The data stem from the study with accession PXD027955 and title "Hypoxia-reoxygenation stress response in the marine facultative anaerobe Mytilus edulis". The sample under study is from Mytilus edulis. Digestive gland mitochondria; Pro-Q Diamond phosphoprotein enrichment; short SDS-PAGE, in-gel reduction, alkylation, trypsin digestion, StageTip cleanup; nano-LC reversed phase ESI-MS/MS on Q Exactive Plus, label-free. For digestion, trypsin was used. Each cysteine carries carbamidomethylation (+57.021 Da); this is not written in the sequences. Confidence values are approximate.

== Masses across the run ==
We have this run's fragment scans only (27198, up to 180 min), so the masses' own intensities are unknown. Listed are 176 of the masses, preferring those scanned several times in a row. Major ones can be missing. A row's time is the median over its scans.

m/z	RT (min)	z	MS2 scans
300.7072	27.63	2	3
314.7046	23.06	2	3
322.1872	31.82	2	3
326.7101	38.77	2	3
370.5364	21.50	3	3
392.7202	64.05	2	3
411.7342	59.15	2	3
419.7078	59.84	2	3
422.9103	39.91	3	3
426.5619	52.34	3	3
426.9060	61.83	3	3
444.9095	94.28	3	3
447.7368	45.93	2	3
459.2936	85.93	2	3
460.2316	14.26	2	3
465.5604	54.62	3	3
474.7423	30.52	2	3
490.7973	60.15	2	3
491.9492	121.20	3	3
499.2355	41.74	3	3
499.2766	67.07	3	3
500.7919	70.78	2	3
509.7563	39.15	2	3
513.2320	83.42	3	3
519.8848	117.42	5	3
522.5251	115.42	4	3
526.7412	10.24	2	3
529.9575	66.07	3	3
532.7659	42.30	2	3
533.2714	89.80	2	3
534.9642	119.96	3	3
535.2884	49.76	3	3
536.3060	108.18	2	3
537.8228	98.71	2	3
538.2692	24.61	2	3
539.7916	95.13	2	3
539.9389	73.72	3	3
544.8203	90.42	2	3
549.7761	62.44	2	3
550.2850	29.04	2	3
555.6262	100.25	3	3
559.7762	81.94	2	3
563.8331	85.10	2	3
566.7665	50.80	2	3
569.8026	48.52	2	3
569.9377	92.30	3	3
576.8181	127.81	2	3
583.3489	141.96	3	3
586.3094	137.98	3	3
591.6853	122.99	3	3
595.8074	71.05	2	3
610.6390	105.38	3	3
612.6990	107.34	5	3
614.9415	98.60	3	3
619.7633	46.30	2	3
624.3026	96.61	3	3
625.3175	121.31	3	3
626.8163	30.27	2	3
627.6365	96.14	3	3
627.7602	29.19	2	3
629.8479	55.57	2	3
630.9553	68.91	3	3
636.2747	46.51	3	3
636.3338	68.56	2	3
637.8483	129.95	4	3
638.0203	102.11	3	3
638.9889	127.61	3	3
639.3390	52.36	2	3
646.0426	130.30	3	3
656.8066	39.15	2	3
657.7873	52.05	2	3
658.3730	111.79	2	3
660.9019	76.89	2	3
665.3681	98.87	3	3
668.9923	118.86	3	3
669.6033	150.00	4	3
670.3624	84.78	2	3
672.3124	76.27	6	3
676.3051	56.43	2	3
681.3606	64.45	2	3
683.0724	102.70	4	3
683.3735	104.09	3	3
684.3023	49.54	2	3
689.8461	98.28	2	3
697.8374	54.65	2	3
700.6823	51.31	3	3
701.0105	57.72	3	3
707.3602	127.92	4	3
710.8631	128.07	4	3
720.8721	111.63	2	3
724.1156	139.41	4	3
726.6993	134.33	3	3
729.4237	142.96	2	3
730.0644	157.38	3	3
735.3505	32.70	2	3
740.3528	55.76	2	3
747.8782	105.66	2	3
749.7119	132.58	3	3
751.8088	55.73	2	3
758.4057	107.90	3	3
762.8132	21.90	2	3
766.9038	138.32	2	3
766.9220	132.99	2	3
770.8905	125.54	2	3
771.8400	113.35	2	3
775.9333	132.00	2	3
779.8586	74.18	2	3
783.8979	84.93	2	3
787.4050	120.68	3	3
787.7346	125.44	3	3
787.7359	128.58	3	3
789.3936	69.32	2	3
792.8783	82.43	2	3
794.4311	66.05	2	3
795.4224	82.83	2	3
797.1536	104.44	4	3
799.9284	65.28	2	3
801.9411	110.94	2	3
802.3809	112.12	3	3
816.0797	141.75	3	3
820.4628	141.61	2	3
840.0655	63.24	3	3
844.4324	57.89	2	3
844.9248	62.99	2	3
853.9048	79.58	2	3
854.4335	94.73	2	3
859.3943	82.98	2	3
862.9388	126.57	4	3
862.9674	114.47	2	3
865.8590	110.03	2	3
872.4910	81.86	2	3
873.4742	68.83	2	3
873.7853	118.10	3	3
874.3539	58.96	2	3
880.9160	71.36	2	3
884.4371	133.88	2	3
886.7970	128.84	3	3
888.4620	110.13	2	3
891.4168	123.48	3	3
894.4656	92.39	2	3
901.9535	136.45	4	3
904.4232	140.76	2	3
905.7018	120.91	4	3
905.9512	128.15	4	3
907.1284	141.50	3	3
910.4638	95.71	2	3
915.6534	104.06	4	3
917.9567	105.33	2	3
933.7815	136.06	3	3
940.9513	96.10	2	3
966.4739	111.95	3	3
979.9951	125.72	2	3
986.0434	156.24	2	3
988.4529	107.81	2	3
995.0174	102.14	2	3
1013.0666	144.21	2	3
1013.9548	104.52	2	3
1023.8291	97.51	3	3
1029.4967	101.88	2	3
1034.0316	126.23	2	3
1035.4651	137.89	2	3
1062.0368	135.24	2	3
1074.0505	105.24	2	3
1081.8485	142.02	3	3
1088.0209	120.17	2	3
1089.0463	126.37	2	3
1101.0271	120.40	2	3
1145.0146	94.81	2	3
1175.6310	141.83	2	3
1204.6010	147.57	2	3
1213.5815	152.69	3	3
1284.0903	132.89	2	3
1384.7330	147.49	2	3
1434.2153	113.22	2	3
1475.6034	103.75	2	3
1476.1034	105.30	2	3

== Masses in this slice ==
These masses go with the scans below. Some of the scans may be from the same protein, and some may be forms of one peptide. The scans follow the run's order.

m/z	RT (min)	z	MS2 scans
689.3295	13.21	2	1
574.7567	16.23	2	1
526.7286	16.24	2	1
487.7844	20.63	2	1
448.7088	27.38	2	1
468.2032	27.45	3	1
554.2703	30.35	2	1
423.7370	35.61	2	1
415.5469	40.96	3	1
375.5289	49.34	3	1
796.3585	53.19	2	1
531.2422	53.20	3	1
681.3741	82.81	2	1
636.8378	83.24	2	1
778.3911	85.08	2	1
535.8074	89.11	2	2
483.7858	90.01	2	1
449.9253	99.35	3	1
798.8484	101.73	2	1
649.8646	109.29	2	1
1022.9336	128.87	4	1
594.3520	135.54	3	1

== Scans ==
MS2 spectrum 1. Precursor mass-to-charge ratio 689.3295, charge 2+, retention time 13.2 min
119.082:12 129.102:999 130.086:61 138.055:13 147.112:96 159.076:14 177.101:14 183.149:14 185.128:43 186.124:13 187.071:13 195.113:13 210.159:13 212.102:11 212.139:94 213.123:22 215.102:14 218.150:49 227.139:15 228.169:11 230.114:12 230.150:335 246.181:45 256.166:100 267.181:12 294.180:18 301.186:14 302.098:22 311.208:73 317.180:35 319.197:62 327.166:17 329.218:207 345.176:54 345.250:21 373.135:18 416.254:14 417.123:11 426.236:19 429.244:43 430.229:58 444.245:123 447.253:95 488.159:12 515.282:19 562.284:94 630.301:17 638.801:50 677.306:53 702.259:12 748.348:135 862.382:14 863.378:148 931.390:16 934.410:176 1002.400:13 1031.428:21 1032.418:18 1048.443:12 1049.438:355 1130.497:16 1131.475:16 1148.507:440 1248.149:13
Fragment ions: [(129.102, "y1-H2O"), (130.086, "y1-NH3"), (147.112, "y1"), (159.076, "internal DA-CO"), (187.071, "internal DA"), (212.102, "internal QT-H2O"), (212.139, "b2-H2O"), (213.123, "b2-NH3"), (215.102, "internal VD"), (218.150, "y2"), (228.169, "internal KV"), (230.114, "internal QT"), (230.150, "b2"), (301.186, "y3-H2O"), (302.098, "internal DAD"), (311.208, "b3-H2O"), (319.197, "y3"), (329.218, "b3"), (373.135, "internal DADA"), (417.123, "internal DAN(deam)D"), (426.236, "b4-H2O"), (429.244, "y4-H2O"), (430.229, "y4-NH3"), (444.245, "b4"), (447.253, "y4"), (515.282, "b5"), (562.284, "y5"), (630.301, "b6"), (638.801, "y12(2+)"), (677.306, "y6"), (748.348, "y7"), (863.378, "y8"), (931.390, "b9"), (934.410, "y9"), (1031.428, "y10-H2O"), (1032.418, "y10-NH3"), (1049.438, "y10"), (1130.497, "y11-H2O"), (1131.475, "y11-NH3"), (1148.507, "y11")]
Plausible peptides:
- TKVDADAN(deam)DQTAK [99%]
Protein: HSP90B (MEDL_30224, A0A8S3SEB5)

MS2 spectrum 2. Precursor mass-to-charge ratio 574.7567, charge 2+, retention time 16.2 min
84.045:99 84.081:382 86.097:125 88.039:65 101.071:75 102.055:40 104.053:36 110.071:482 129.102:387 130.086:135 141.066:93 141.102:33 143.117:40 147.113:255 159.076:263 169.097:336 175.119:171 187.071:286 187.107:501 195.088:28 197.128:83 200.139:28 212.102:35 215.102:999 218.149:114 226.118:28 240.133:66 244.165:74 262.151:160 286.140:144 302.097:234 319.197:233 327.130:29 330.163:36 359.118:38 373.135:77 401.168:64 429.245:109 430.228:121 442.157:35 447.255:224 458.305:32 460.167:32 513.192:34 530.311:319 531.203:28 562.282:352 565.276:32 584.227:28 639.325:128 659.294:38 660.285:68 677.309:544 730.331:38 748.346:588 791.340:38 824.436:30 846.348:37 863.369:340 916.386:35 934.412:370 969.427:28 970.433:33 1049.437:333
Compared with scan 1, this peptide measures about 229.15 Da lighter. Shared peaks include scan 1's y3, y4, y5, y6, y7, y8, y9 and y10. Shifted by that mass: scan 1's b4 to 215.102 (b2 here), b5 to 286.140 (b3 here).
Fragment ions: [(84.045, "imm(Q-NH3)"), (84.081, "imm(K-NH3)"), (88.039, "imm(D)"), (101.071, "imm(Q)"), (129.102, "y1-H2O"), (130.086, "y1-NH3"), (147.113, "y1"), (159.076, "internal DA-CO"), (187.071, "internal DA"), (187.107, "a2"), (200.139, "y2-H2O"), (215.102, "b2"), (218.149, "y2"), (286.140, "b3"), (302.097, "internal DAD"), (319.197, "y3"), (359.118, "internal N(deam)DQ"), (373.135, "internal DADA"), (401.168, "b4"), (429.245, "y4-H2O"), (430.228, "y4-NH3"), (447.255, "y4"), (460.167, "internal N(deam)DQT"), (562.282, "y5"), (659.294, "y6-H2O"), (660.285, "y6-NH3"), (677.309, "y6"), (730.331, "y7-H2O"), (748.346, "y7"), (846.348, "y8-NH3"), (863.369, "y8"), (934.412, "y9"), (1049.437, "y10")]
Plausible peptides:
- VDADAN(deam)DQTAK [99%]
Protein: HSP90B (MEDL_30224, A0A8S3SEB5)

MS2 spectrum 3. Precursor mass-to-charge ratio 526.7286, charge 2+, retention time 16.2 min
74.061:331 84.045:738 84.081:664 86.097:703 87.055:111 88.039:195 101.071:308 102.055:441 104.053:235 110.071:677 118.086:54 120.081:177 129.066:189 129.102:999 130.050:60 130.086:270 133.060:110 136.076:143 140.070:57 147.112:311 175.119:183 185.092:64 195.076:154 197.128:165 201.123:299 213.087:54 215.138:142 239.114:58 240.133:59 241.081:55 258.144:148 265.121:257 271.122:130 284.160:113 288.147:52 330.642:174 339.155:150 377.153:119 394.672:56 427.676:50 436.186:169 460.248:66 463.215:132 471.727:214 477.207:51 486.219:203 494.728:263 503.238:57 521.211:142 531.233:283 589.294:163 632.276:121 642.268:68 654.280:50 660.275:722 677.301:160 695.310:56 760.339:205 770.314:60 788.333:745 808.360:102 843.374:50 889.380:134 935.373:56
Fragment ions: [(84.045, "imm(E-H2O)"), (87.055, "imm(N)"), (101.071, "imm(Q)"), (102.055, "imm(E)"), (104.053, "imm(M)"), (118.086, "y1"), (201.123, "y2-CH4SO"), (265.121, "y2"), (271.122, "b2-NH3"), (288.147, "b2"), (330.642, "b5(2+)"), (394.672, "b6(2+)"), (494.728, "precursor-CH4SO(2+)"), (503.238, "a4"), (531.233, "b4"), (632.276, "a5"), (642.268, "b5-H2O"), (660.275, "b5"), (760.339, "a6"), (770.314, "b6-H2O"), (788.333, "b6"), (935.373, "b7")]
Plausible peptides:
- MRNEEQM(ox)V [99%]
Protein: non-specific serine/threonine protein kinase (MEDL_32996, A0A8S3SMZ9)

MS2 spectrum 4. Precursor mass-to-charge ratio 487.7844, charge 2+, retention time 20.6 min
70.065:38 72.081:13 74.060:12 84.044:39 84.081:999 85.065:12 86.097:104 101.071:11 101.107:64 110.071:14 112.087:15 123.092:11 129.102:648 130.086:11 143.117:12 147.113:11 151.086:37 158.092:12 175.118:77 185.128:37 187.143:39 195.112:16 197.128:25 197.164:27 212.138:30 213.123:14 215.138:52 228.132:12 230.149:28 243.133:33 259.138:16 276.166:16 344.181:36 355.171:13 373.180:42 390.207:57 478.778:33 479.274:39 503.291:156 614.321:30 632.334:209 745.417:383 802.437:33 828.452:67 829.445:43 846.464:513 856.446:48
Fragment ions: [(74.060, "imm(T)"), (84.044, "imm(E-H2O)"), (84.081, "imm(K-NH3)"), (86.097, "imm(L/I)"), (101.107, "a1"), (112.087, "imm(R-NH3)"), (158.092, "y1-NH3"), (175.118, "y1"), (187.143, "internal TL-CO"), (197.128, "internal TL-H2O"), (212.138, "b2-H2O"), (213.123, "b2-NH3"), (215.138, "internal TL"), (228.132, "internal IN"), (230.149, "b2"), (243.133, "internal LE"), (259.138, "y2-NH3"), (276.166, "y2"), (344.181, "internal TLE"), (373.180, "y3-NH3"), (390.207, "y3"), (478.778, "precursor-H2O(2+)"), (479.274, "precursor-NH3(2+)"), (503.291, "y4"), (614.321, "y5-H2O"), (632.334, "y5"), (745.417, "y6"), (828.452, "y7-H2O"), (829.445, "y7-NH3"), (846.464, "y7")]
Plausible peptides:
- KTLEINTR [99%]
Protein: HSP90B (MEDL_30224, A0A8S3SEB5)

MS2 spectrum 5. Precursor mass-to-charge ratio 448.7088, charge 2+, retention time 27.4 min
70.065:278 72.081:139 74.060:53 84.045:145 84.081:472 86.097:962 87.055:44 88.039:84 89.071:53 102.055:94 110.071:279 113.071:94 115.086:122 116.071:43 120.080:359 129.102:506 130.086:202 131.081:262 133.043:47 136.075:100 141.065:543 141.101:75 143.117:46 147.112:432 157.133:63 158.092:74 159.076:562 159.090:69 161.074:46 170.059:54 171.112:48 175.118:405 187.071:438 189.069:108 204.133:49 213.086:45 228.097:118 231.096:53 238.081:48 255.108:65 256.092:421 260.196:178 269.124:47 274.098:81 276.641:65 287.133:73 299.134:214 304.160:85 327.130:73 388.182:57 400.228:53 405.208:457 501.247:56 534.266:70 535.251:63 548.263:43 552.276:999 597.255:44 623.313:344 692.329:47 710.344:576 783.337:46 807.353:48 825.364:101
Fragment ions: [(74.060, "imm(T)"), (84.045, "imm(E-H2O)"), (88.039, "imm(D)"), (102.055, "imm(E)"), (120.080, "imm(F)"), (158.092, "y1-NH3"), (159.076, "a2"), (175.118, "y1"), (187.071, "b2"), (213.086, "internal TE-H2O"), (231.096, "internal TE"), (256.092, "b3-H2O"), (276.641, "y4(2+)"), (287.133, "y2-NH3"), (304.160, "y2"), (327.130, "b4-H2O"), (388.182, "y3-NH3"), (405.208, "y3"), (534.266, "y4-H2O"), (535.251, "y4-NH3"), (552.276, "y4"), (623.313, "y5"), (692.329, "y6-H2O"), (710.344, "y6"), (807.353, "y7-H2O"), (825.364, "y7")]
Plausible peptides:
- ADSAFTER [99%]
Protein: non-specific serine/threonine protein kinase (MEDL_32996, A0A8S3SMZ9)

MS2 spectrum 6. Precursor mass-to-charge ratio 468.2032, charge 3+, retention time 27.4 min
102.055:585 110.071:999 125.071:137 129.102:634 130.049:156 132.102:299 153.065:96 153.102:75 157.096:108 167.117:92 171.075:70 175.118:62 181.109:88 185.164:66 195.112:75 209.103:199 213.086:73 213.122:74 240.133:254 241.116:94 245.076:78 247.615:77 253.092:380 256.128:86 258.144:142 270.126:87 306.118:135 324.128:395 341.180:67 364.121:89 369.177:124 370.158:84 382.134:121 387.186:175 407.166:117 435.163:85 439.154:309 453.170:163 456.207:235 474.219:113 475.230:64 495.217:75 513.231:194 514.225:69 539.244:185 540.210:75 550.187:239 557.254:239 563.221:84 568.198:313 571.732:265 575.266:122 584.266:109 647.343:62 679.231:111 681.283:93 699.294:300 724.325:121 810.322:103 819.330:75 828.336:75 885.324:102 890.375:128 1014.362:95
Fragment ions: [(102.055, "imm(E)"), (110.071, "imm(H)"), (132.102, "y1"), (181.109, "internal AH-CO"), (209.103, "internal AH"), (240.133, "b2-H2O"), (241.116, "b2-NH3"), (245.076, "internal ED"), (253.092, "internal HD"), (258.144, "b2"), (324.128, "internal DAH"), (369.177, "b3-H2O"), (370.158, "b3-NH3"), (382.134, "internal HDE"), (387.186, "b3"), (439.154, "internal DAHD"), (453.170, "internal EDAH"), (456.207, "b4-H2O"), (474.219, "b4"), (495.217, "y4-H2O"), (513.231, "y4"), (514.225, "b9(2+)"), (557.254, "b5-H2O"), (563.221, "b10-NH3(2+)"), (571.732, "b10(2+)"), (575.266, "b5"), (584.266, "y5"), (681.283, "y6-H2O"), (699.294, "y6"), (810.322, "y7-H2O"), (819.330, "b7"), (828.336, "y7"), (890.375, "b8")]
Plausible peptides:
- KEESTEDAHDEL [99%]
Protein: HSP90B (MEDL_30224, A0A8S3SEB5)

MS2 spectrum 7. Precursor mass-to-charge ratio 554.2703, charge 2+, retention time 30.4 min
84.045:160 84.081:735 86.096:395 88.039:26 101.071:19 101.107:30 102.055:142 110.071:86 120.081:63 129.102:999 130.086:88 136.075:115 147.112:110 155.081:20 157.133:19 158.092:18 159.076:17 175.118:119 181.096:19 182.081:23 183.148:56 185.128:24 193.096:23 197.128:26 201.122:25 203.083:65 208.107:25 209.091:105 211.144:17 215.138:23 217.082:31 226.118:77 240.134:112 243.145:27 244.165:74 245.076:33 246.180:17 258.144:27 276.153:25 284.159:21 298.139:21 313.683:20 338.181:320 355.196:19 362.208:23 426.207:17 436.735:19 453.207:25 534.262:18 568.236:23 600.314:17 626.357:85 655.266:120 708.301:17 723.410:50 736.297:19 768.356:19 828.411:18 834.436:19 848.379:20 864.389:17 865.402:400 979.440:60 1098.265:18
Fragment ions: [(84.081, "imm(K-NH3)"), (86.096, "imm(L/I)"), (88.039, "imm(D)"), (101.107, "a1"), (136.075, "imm(Y)"), (158.092, "y1-NH3"), (175.118, "y1"), (226.118, "b2-NH3"), (243.145, "b2"), (338.181, "y2"), (453.207, "y3"), (568.236, "y4"), (655.266, "y5"), (768.356, "y6"), (848.379, "y7-NH3"), (865.402, "y7"), (979.440, "y8")]
Plausible peptides:
- KNPISDDYR [90%]
Protein: non-specific serine/threonine protein kinase (MEDL_32996, A0A8S3SMZ9)

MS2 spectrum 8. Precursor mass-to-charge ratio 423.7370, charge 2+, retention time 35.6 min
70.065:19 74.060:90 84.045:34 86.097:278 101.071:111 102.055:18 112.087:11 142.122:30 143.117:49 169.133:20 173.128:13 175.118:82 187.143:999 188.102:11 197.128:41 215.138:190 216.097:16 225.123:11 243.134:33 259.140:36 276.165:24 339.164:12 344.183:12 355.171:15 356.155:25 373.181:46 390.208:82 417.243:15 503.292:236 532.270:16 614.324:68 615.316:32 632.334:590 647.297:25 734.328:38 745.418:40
Compared with scan 4, the neutral mass is about 128.09 Da lighter. The peaks in common include that scan's y1, y2, y3, y4, y5 and y6.
Fragment ions: [(74.060, "a1"), (84.045, "imm(E-H2O)"), (86.097, "imm(L/I)"), (102.055, "imm(E)"), (112.087, "imm(R-NH3)"), (175.118, "y1"), (187.143, "a2"), (188.102, "internal NT-CO"), (197.128, "b2-H2O"), (215.138, "b2"), (216.097, "internal NT"), (225.123, "internal LE-H2O"), (243.134, "internal LE"), (259.140, "y2-NH3"), (276.165, "y2"), (344.183, "b3"), (373.181, "y3-NH3"), (390.208, "y3"), (503.292, "y4"), (614.324, "y5-H2O"), (632.334, "y5"), (745.418, "y6")]
Plausible peptides:
- TLEINTR [99%]
Protein: HSP90B (MEDL_30224, A0A8S3SEB5)
Looks chimeric with: LSDDLER (2+), giving y3 417.243, y4 532.270, y5 647.297, y6 734.328

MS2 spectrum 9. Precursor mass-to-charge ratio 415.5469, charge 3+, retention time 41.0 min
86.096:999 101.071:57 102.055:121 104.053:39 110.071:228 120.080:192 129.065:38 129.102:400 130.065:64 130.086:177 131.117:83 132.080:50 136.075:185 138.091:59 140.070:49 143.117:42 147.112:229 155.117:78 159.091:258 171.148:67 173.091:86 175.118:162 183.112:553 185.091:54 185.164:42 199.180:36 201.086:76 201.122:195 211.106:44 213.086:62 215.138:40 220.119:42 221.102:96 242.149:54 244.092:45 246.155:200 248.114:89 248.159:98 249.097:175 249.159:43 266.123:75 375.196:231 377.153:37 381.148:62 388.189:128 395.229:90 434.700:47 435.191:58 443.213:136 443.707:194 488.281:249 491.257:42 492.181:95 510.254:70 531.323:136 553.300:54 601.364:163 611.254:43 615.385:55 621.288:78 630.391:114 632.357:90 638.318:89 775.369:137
Fragment ions: [(86.096, "imm(L/I)"), (101.071, "imm(Q)"), (102.055, "a1"), (110.071, "imm(H)"), (120.080, "imm(F)"), (129.102, "y1-H2O"), (130.086, "y1-NH3"), (147.112, "y1"), (201.122, "a2"), (211.106, "b2-H2O"), (248.159, "y2"), (381.148, "internal HQD"), (388.189, "y6(2+)"), (395.229, "y3"), (443.213, "y7-H2O(2+)"), (443.707, "y7-NH3(2+)"), (510.254, "y4"), (621.288, "y5-NH3"), (638.318, "y5"), (775.369, "y6")]
Plausible peptides:
- EVLQHQDFTK [99%]
Protein: EHD1 (MEDL_62611, A0A8S3UZJ1)

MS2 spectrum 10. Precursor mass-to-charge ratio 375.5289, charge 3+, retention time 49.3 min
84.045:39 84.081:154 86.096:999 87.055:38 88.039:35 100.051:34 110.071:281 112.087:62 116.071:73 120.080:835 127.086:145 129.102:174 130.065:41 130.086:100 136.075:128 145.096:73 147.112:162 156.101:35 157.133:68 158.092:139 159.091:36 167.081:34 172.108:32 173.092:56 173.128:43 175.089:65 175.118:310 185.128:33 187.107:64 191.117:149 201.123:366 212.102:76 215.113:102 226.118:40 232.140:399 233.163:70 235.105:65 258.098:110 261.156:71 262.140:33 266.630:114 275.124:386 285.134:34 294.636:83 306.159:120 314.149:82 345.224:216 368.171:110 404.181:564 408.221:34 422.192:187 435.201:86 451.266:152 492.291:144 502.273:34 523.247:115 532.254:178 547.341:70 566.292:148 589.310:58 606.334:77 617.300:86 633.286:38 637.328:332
Fragment ions: [(86.096, "imm(L/I)"), (87.055, "imm(N)"), (110.071, "imm(H)"), (112.087, "imm(R-NH3)"), (120.080, "imm(F)"), (158.092, "y1-NH3"), (175.118, "y1"), (212.102, "internal PN"), (215.113, "y2-NH3"), (232.140, "y2"), (275.124, "b2"), (285.134, "internal HF"), (345.224, "y3"), (404.181, "b3-H2O"), (422.192, "b3"), (492.291, "y4"), (589.310, "y5-NH3"), (606.334, "y5"), (633.286, "b5")]
Plausible peptides:
- HHFPNFIGR [99%]
Protein: ACTR1 (MEDL_5321, A0A8S3Q404)

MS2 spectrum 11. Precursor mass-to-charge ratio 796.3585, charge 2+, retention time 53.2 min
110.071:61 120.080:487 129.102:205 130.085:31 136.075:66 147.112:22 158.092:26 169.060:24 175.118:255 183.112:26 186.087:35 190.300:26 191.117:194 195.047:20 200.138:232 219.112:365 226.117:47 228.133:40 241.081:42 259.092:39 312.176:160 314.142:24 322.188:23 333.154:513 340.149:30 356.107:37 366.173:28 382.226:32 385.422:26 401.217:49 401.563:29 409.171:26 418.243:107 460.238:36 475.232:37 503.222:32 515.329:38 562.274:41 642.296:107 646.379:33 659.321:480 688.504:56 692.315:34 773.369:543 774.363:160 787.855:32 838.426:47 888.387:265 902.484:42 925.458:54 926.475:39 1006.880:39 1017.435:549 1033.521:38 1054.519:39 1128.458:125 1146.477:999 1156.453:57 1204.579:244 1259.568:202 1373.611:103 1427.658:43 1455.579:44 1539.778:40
Fragment ions: [(110.071, "imm(H)"), (120.080, "imm(F)"), (136.075, "imm(Y)"), (158.092, "y1-NH3"), (175.118, "y1"), (186.087, "internal AN"), (191.117, "a2"), (200.138, "internal NI-CO"), (219.112, "b2"), (228.133, "internal NI"), (241.081, "internal EE-H2O"), (259.092, "internal EE"), (312.176, "y2"), (333.154, "b3"), (475.232, "y3"), (562.274, "y4"), (642.296, "y5-NH3"), (659.321, "y5"), (773.369, "y6"), (787.855, "precursor-NH3(2+)"), (888.387, "y7"), (1017.435, "y8"), (1128.458, "y9-H2O"), (1146.477, "y9"), (1259.568, "y10"), (1373.611, "y11")]
Plausible peptides:
- FANIEEDNPSYHR [99%]
Protein: EFR3 (MEDL_44785, A0A8S3TLF2)

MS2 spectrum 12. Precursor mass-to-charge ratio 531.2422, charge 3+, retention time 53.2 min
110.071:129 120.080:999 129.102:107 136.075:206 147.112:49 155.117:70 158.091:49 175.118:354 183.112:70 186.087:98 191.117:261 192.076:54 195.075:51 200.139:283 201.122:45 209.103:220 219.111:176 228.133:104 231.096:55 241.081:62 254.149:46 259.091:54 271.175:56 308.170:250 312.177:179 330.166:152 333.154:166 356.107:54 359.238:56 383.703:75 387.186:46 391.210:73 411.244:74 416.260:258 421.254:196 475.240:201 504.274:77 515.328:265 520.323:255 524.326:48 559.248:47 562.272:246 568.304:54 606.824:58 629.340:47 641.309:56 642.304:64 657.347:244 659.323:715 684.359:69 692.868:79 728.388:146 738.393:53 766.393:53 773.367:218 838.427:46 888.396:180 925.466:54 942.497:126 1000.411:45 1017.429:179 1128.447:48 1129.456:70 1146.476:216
The same neutral mass as scan 11, at another charge and at about the same time. Recurring here: scan 11's y2, y3, y4, y5, y6, y7, y8 and y9.
Fragment ions: [(110.071, "imm(H)"), (120.080, "imm(F)"), (136.075, "imm(Y)"), (158.091, "y1-NH3"), (175.118, "y1"), (186.087, "internal AN"), (191.117, "a2"), (200.139, "internal NI-CO"), (219.111, "b2"), (228.133, "internal NI"), (312.177, "y2"), (330.166, "y5(2+)"), (333.154, "b3"), (387.186, "y6(2+)"), (475.240, "y3"), (562.272, "y4"), (641.309, "y5-H2O"), (642.304, "y5-NH3"), (659.323, "y5"), (773.367, "y6"), (888.396, "y7"), (1000.411, "y8-NH3"), (1017.429, "y8"), (1129.456, "y9-NH3"), (1146.476, "y9")]
Plausible peptides:
- FANIEEDNPSYHR [99%]
Protein: EFR3 (MEDL_44785, A0A8S3TLF2)
Looks chimeric with: EEYDESGPCIVHR (3+), giving b2 259.091, y3 411.244, y4 524.326, y5 684.359, y7 838.427, y8 925.466

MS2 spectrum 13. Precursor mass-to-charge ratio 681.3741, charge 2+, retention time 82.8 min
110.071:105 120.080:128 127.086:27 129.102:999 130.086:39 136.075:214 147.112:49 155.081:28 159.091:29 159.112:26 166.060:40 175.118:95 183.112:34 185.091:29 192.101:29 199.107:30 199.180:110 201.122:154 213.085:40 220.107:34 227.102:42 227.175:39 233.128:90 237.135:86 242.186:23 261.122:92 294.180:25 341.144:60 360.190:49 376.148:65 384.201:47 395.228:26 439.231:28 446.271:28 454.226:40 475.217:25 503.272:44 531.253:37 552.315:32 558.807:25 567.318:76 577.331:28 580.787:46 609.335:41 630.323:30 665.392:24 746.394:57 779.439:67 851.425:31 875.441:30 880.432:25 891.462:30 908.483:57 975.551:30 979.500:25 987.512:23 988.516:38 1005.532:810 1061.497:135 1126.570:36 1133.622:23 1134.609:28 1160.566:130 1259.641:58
Fragment ions: [(136.075, "imm(Y)"), (175.118, "y1"), (201.122, "a2"), (341.144, "internal PEN"), (439.231, "y3"), (454.226, "internal PENL"), (503.272, "y8(2+)"), (552.315, "y4"), (558.807, "y9-NH3(2+)"), (567.318, "y9(2+)"), (665.392, "y5"), (779.439, "y6"), (891.462, "y7-NH3"), (908.483, "y7"), (987.512, "y8-H2O"), (988.516, "y8-NH3"), (1005.532, "y8"), (1133.622, "y9")]
Plausible peptides:
- DLKPENLLYTR [99%]
Protein: non-specific serine/threonine protein kinase (MEDL_32996, A0A8S3SMZ9)

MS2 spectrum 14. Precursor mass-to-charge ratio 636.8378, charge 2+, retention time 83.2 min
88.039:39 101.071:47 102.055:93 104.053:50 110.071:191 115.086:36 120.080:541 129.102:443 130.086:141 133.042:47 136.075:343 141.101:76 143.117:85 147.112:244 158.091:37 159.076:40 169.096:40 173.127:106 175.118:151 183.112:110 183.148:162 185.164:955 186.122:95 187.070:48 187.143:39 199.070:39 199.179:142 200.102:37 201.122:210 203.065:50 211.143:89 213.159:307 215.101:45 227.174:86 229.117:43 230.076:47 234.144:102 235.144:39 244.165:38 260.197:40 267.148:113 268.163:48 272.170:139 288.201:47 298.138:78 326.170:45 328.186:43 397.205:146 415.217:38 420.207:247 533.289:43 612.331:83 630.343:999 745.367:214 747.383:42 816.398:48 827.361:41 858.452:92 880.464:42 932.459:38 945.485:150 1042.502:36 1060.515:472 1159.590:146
Fragment ions: [(88.039, "imm(D)"), (102.055, "imm(E)"), (129.102, "y1-H2O"), (130.086, "y1-NH3"), (147.112, "y1"), (159.076, "internal GE-CO"), (173.127, "internal SL-CO"), (183.112, "internal SL-H2O"), (183.148, "internal PL-CO"), (185.164, "a2"), (187.070, "internal GE"), (201.122, "internal SL"), (203.065, "internal DS"), (211.143, "internal PL"), (213.159, "b2"), (215.101, "internal VD"), (229.117, "internal LD"), (234.144, "y2"), (268.163, "internal PLG"), (326.170, "internal LDP"), (328.186, "b3"), (397.205, "b4-H2O"), (415.217, "b4"), (420.207, "y4"), (533.289, "y5"), (612.331, "y6-H2O"), (630.343, "y6"), (745.367, "y7"), (858.452, "y8"), (945.485, "y9"), (1042.502, "y10-H2O"), (1060.515, "y10"), (1159.590, "y11")]
Plausible peptides:
- IVDSLDPLGESK [99%]
Protein: DnaJ homolog subfamily C member 22 (MEDL_12270, A0A8S3QR98)

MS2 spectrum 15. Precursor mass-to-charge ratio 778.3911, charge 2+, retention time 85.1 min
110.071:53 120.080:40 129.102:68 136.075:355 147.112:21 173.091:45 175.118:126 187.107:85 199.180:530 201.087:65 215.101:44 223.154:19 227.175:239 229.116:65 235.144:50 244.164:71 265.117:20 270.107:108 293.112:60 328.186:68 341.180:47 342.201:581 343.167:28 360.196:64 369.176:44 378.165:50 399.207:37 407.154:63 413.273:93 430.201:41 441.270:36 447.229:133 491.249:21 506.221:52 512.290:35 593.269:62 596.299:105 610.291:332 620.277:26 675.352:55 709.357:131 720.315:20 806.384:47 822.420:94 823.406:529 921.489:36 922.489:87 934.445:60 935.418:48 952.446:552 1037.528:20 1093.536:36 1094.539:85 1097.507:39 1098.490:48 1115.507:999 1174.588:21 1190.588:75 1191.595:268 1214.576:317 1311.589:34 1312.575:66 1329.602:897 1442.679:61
Fragment ions: [(136.075, "imm(Y)"), (175.118, "y1"), (187.107, "internal DV-CO"), (199.180, "a2"), (215.101, "internal DV"), (227.175, "b2"), (229.116, "internal ID"), (265.117, "internal YE-CO"), (293.112, "internal YE"), (328.186, "internal IDV"), (342.201, "b3"), (343.167, "y3-NH3"), (360.196, "y3"), (378.165, "internal DVY"), (407.154, "internal YEN"), (413.273, "a4"), (430.201, "y4-NH3"), (441.270, "b4"), (447.229, "y4"), (491.249, "internal IDVY"), (506.221, "internal VYEN"), (593.269, "y5-NH3"), (610.291, "y5"), (709.357, "y6"), (806.384, "y7-NH3"), (823.406, "y7"), (935.418, "y8-NH3"), (952.446, "y8"), (1097.507, "y9-H2O"), (1098.490, "y9-NH3"), (1115.507, "y9"), (1214.576, "y10"), (1311.589, "y11-H2O"), (1312.575, "y11-NH3"), (1329.602, "y11"), (1442.679, "y12")]
Plausible peptides:
- IIDVYENVYSGQR [99%]
Protein: non-specific serine/threonine protein kinase (MEDL_32996, A0A8S3SMZ9)

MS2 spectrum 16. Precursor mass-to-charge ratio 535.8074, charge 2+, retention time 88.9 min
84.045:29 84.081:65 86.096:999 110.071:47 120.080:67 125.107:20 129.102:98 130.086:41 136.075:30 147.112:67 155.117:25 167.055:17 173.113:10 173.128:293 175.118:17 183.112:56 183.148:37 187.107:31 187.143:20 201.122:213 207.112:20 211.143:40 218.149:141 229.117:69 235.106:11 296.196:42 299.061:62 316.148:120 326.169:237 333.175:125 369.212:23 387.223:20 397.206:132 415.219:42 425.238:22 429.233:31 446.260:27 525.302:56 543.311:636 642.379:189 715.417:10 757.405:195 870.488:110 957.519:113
Fragment ions: [(84.081, "imm(K-NH3)"), (86.096, "imm(L/I)"), (129.102, "y1-H2O"), (130.086, "y1-NH3"), (147.112, "y1"), (173.128, "a2"), (183.112, "b2-H2O"), (183.148, "internal PL-CO"), (201.122, "b2"), (211.143, "internal PL"), (218.149, "y2"), (229.117, "internal LD"), (296.196, "b3-H2O"), (316.148, "y3-NH3"), (326.169, "internal PLD"), (333.175, "y3"), (397.206, "internal PLDA"), (415.219, "internal SLDV"), (425.238, "internal LDVP"), (429.233, "b4"), (446.260, "y4"), (525.302, "y5-H2O"), (543.311, "y5"), (642.379, "y6"), (757.405, "y7"), (870.488, "y8"), (957.519, "y9")]
Plausible peptides:
- LSLDVPLDAK [99%]
Protein: HSP90B (MEDL_30224, A0A8S3SEB5)

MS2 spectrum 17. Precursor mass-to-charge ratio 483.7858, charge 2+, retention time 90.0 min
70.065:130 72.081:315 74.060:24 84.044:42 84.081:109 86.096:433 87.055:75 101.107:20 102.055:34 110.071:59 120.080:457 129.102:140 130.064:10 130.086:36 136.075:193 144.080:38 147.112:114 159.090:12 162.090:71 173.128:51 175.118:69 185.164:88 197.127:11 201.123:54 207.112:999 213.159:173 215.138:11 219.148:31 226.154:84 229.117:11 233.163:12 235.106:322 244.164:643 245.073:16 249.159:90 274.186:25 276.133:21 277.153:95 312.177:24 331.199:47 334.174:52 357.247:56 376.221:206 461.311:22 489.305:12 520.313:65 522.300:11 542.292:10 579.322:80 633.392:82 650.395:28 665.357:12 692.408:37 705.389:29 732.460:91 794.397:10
Fragment ions: [(70.065, "imm(P)"), (72.081, "imm(V)"), (84.081, "imm(K-NH3)"), (86.096, "imm(L/I)"), (101.107, "imm(K)"), (120.080, "imm(F)"), (129.102, "y1-H2O"), (130.086, "y1-NH3"), (136.075, "imm(Y)"), (147.112, "y1"), (185.164, "internal VI-CO"), (207.112, "a2"), (213.159, "internal VI"), (226.154, "y2-H2O"), (235.106, "b2"), (244.164, "y2"), (249.159, "internal IY-CO"), (277.153, "internal IY"), (334.174, "b3"), (357.247, "y3"), (376.221, "internal VIY"), (489.305, "internal VIYI"), (520.313, "y4"), (633.392, "y5"), (705.389, "b6-H2O"), (732.460, "y6")]
Plausible peptides:
- SFVIYIPK [99%]
Protein: SEPN1 (MEDL_64883, A0A8S3V5T6)

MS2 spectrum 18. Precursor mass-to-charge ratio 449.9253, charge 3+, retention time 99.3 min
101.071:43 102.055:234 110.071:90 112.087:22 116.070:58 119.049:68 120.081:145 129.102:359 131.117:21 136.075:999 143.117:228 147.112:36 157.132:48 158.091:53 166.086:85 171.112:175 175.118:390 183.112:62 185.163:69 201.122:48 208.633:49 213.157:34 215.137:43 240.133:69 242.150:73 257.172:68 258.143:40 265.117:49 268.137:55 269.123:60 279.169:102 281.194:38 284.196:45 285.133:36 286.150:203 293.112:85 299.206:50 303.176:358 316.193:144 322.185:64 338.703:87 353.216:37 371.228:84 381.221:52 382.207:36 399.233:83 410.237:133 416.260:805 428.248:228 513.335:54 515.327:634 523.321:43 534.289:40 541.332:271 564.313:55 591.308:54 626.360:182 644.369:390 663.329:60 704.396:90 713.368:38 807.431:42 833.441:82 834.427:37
Fragment ions: [(101.071, "imm(Q)"), (102.055, "imm(E)"), (112.087, "imm(R-NH3)"), (136.075, "imm(Y)"), (143.117, "a2"), (158.091, "y1-NH3"), (171.112, "b2"), (175.118, "y1"), (185.163, "internal VL-CO"), (208.633, "y3(2+)"), (213.157, "internal VL"), (240.133, "internal KE-H2O"), (242.150, "internal LQ"), (258.143, "internal KE"), (265.117, "internal YE-CO"), (281.194, "b3-H2O"), (286.150, "y2-NH3"), (293.112, "internal YE"), (299.206, "b3"), (303.176, "y2"), (353.216, "internal LKE-H2O"), (371.228, "internal LKE"), (399.233, "y3-NH3"), (410.237, "b4-H2O"), (416.260, "y3"), (428.248, "b4"), (513.335, "a5"), (515.327, "y4"), (523.321, "b5-H2O"), (534.289, "internal KEIY"), (541.332, "b5"), (626.360, "y5-H2O"), (644.369, "y5"), (704.396, "b6"), (807.431, "y6"), (833.441, "b7")]
Plausible peptides:
- GLKEIYEVLQR [99%]
Protein: EHD1 (MEDL_62611, A0A8S3UZJ1)

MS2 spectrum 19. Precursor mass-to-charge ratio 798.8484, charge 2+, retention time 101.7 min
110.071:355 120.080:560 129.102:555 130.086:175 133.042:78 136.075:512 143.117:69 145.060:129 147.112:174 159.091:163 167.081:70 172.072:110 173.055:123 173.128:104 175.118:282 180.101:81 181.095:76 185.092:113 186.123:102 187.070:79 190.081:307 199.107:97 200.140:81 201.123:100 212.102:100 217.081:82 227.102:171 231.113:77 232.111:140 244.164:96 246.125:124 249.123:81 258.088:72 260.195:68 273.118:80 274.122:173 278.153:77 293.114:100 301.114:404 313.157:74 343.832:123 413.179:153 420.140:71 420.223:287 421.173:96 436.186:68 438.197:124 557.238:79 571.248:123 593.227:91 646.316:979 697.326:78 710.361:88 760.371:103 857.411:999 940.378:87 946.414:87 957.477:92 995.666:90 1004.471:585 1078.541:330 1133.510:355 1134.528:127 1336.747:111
Fragment ions: [(120.080, "imm(F)"), (129.102, "y1-H2O"), (130.086, "y1-NH3"), (136.075, "imm(Y)"), (145.060, "a2"), (147.112, "y1"), (159.091, "imm(W)"), (173.055, "b2"), (199.107, "internal PE-CO"), (212.102, "internal PN"), (227.102, "internal PE"), (273.118, "a3"), (293.114, "internal YE"), (301.114, "b3"), (413.179, "internal PEW"), (420.223, "y3"), (421.173, "internal QYE"), (438.197, "internal PNPE"), (593.227, "b5"), (646.316, "y5"), (760.371, "y6"), (857.411, "y7"), (1004.471, "y8"), (1133.510, "y9")]
Plausible peptides:
- N(deam)GQYEFPNPEWSK [95%]
Protein: non-specific serine/threonine protein kinase (MEDL_32996, A0A8S3SMZ9)

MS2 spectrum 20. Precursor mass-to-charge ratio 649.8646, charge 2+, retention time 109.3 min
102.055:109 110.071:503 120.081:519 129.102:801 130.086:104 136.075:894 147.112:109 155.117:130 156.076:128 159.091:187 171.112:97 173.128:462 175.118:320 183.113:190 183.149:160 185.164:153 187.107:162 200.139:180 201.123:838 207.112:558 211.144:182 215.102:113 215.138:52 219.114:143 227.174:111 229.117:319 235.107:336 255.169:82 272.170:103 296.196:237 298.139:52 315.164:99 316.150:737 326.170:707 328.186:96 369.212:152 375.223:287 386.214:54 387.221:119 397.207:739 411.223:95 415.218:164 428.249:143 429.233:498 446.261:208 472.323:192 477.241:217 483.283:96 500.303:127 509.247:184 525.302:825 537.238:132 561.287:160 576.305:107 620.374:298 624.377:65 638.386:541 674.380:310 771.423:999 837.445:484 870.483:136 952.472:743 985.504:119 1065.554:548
Against scan 16, this peptide measures about 228.11 Da heavier. The peaks in common include scan 16's b2 and b4. Shifted by that mass: that scan's y1 to 375.223 (y3 here), y2 to 446.261 (y4 here), y3 to 561.287 (y5 here), y5 to 771.423 (y7 here), y6 to 870.483 (y8 here).
Fragment ions: [(173.128, "a2"), (183.113, "b2-H2O"), (201.123, "b2"), (229.117, "y2-H2O"), (296.196, "b3-H2O"), (298.139, "internal SLD-H2O"), (315.164, "internal DAK"), (316.150, "internal SLD"), (326.170, "internal PLD"), (328.186, "internal LDV"), (375.223, "y3"), (386.214, "y7(2+)"), (397.207, "internal PLDA"), (411.223, "b4-H2O"), (415.218, "internal SLDV"), (428.249, "y4-H2O"), (429.233, "b4"), (446.261, "y4"), (525.302, "internal PLDAK"), (561.287, "y5"), (638.386, "internal PLDAKI"), (771.423, "y7"), (870.483, "y8")]
Plausible peptides:
- LSLDVPLDAKID [99%]
Protein: HSP90B (MEDL_30224, A0A8S3SEB5)

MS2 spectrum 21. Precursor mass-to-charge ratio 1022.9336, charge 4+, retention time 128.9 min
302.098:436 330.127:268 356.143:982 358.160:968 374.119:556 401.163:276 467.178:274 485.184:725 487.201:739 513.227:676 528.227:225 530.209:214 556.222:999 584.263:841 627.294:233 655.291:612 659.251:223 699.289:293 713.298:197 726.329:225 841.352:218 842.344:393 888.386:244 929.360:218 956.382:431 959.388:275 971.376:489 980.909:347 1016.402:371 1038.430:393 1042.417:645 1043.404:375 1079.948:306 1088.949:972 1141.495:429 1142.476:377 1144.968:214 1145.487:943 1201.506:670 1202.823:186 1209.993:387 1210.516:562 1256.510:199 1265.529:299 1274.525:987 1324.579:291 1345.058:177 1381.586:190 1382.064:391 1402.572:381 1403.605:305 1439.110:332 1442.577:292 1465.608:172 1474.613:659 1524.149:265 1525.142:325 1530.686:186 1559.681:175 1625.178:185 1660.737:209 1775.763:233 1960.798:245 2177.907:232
Fragment ions: [(302.098, "internal ADD"), (330.127, "internal EEA"), (356.143, "internal EEP"), (358.160, "b3"), (374.119, "internal DEE"), (401.163, "internal VADD"), (485.184, "internal EEPE"), (487.201, "b4"), (513.227, "y4"), (556.222, "internal PEEEA"), (584.263, "b5"), (655.291, "internal PEEEAV"), (699.289, "y6"), (713.298, "b6"), (842.344, "b7"), (971.376, "b8"), (980.909, "y17(2+)"), (1016.402, "y9"), (1038.430, "y18(2+)"), (1042.417, "b9"), (1079.948, "y19-H2O(2+)"), (1088.949, "y19(2+)"), (1141.495, "b10"), (1145.487, "y20(2+)"), (1201.506, "y32(3+)"), (1256.510, "y11-H2O"), (1265.529, "y22-H2O(2+)"), (1274.525, "y11"), (1381.586, "y24(2+)"), (1402.572, "y12"), (1439.110, "y25(2+)"), (1442.577, "b13"), (1465.608, "y26-H2O(2+)"), (1474.613, "y26(2+)"), (1524.149, "y27(2+)"), (1530.686, "y13"), (1559.681, "y28(2+)"), (1960.798, "y17")]
Plausible peptides:
- IDEEPEEEAVADDVEEITDADDEKKEESTEDAHDEL [99%]
Protein: HSP90B (MEDL_30224, A0A8S3SEB5)

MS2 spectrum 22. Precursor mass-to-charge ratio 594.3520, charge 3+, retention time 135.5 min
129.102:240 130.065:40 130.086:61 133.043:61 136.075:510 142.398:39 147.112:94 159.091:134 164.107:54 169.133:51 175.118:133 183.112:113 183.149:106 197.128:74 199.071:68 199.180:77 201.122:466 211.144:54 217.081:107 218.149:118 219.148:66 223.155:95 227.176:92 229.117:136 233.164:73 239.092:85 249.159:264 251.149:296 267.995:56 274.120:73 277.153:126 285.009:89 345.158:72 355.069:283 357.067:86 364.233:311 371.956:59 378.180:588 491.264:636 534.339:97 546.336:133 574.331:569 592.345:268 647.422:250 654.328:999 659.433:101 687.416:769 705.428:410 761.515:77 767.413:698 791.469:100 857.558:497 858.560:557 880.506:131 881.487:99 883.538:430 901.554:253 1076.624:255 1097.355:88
Fragment ions: [(129.102, "y1-H2O"), (130.086, "y1-NH3"), (133.043, "imm(C(cam))"), (136.075, "imm(Y)"), (147.112, "y1"), (169.133, "internal PV-CO"), (183.149, "internal LP-CO"), (197.128, "internal PV"), (199.180, "internal IL-CO"), (201.122, "a2"), (211.144, "internal LP"), (218.149, "y2"), (223.155, "internal LH-CO"), (227.176, "internal IL"), (229.117, "b2"), (249.159, "internal LY-CO"), (251.149, "internal LH"), (274.120, "internal LC"), (277.153, "internal LY"), (345.158, "internal LCA"), (364.233, "internal ILH"), (378.180, "y3"), (491.264, "y4"), (574.331, "b5-H2O"), (592.345, "b5"), (654.328, "y5"), (687.416, "b6-H2O"), (705.428, "b6"), (767.413, "y6"), (880.506, "y7"), (883.538, "b8-H2O"), (901.554, "b8"), (1076.624, "y9")]
Plausible peptides:
- EVILHLPVILYLCAK [99%]
Protein: Mitochondrial fission factor (MEDL_50433, A0A8S3U2X7)

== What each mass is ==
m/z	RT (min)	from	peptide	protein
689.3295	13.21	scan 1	TKVDADAN(deam)DQTAK	HSP90B (A0A8S3SEB5)
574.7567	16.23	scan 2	VDADAN(deam)DQTAK	HSP90B (A0A8S3SEB5)
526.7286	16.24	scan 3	MRNEEQM(ox)V	non-specific serine/threonine protein kinase (A0A8S3SMZ9)
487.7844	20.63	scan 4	KTLEINTR	HSP90B (A0A8S3SEB5)
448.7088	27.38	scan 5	ADSAFTER	non-specific serine/threonine protein kinase (A0A8S3SMZ9)
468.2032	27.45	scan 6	KEESTEDAHDEL	HSP90B (A0A8S3SEB5)
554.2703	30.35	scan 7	KNPISDDYR	non-specific serine/threonine protein kinase (A0A8S3SMZ9)
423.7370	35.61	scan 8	TLEINTR	HSP90B (A0A8S3SEB5)
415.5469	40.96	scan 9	EVLQHQDFTK	EHD1 (A0A8S3UZJ1)
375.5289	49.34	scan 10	HHFPNFIGR	ACTR1 (A0A8S3Q404)
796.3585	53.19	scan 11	FANIEEDNPSYHR	EFR3 (A0A8S3TLF2)
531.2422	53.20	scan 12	FANIEEDNPSYHR	EFR3 (A0A8S3TLF2)
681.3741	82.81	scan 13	DLKPENLLYTR	non-specific serine/threonine protein kinase (A0A8S3SMZ9)
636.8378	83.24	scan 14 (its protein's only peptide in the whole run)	IVDSLDPLGESK	DnaJ homolog subfamily C member 22 (A0A8S3QR98) (rests on one peptide)
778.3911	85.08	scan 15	IIDVYENVYSGQR	non-specific serine/threonine protein kinase (A0A8S3SMZ9)
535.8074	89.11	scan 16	LSLDVPLDAK	HSP90B (A0A8S3SEB5)
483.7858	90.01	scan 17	SFVIYIPK	SEPN1 (A0A8S3V5T6)
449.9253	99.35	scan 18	GLKEIYEVLQR	EHD1 (A0A8S3UZJ1)
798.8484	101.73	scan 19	N(deam)GQYEFPNPEWSK	non-specific serine/threonine protein kinase (A0A8S3SMZ9)
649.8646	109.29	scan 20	LSLDVPLDAKID	HSP90B (A0A8S3SEB5)
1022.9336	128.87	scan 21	IDEEPEEEAVADDVEEITDADDEKKEESTEDAHDEL	HSP90B (A0A8S3SEB5)
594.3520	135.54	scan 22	EVILHLPVILYLCAK	Mitochondrial fission factor (A0A8S3U2X7)

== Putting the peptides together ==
- Scans 1, 2, 4, 6, 8, 16, 20 and 21: 8 peptides of HSP90B (MEDL_30224, A0A8S3SEB5). These scans cover residues 346-353, 362-374 and 385-430 of its 430 residues.
- Scans 3, 5, 7, 13, 15 and 19: 6 peptides of non-specific serine/threonine protein kinase (MEDL_32996, A0A8S3SMZ9). These scans cover residues 15-23, 79-91, 113-120, 145-155, 240-252 and 347-354 of its 354 residues.
- Scans 9 and 18: 2 peptides of EHD1 (MEDL_62611, A0A8S3UZJ1). These scans cover residues 295-305 and 322-331 of its 495 residues.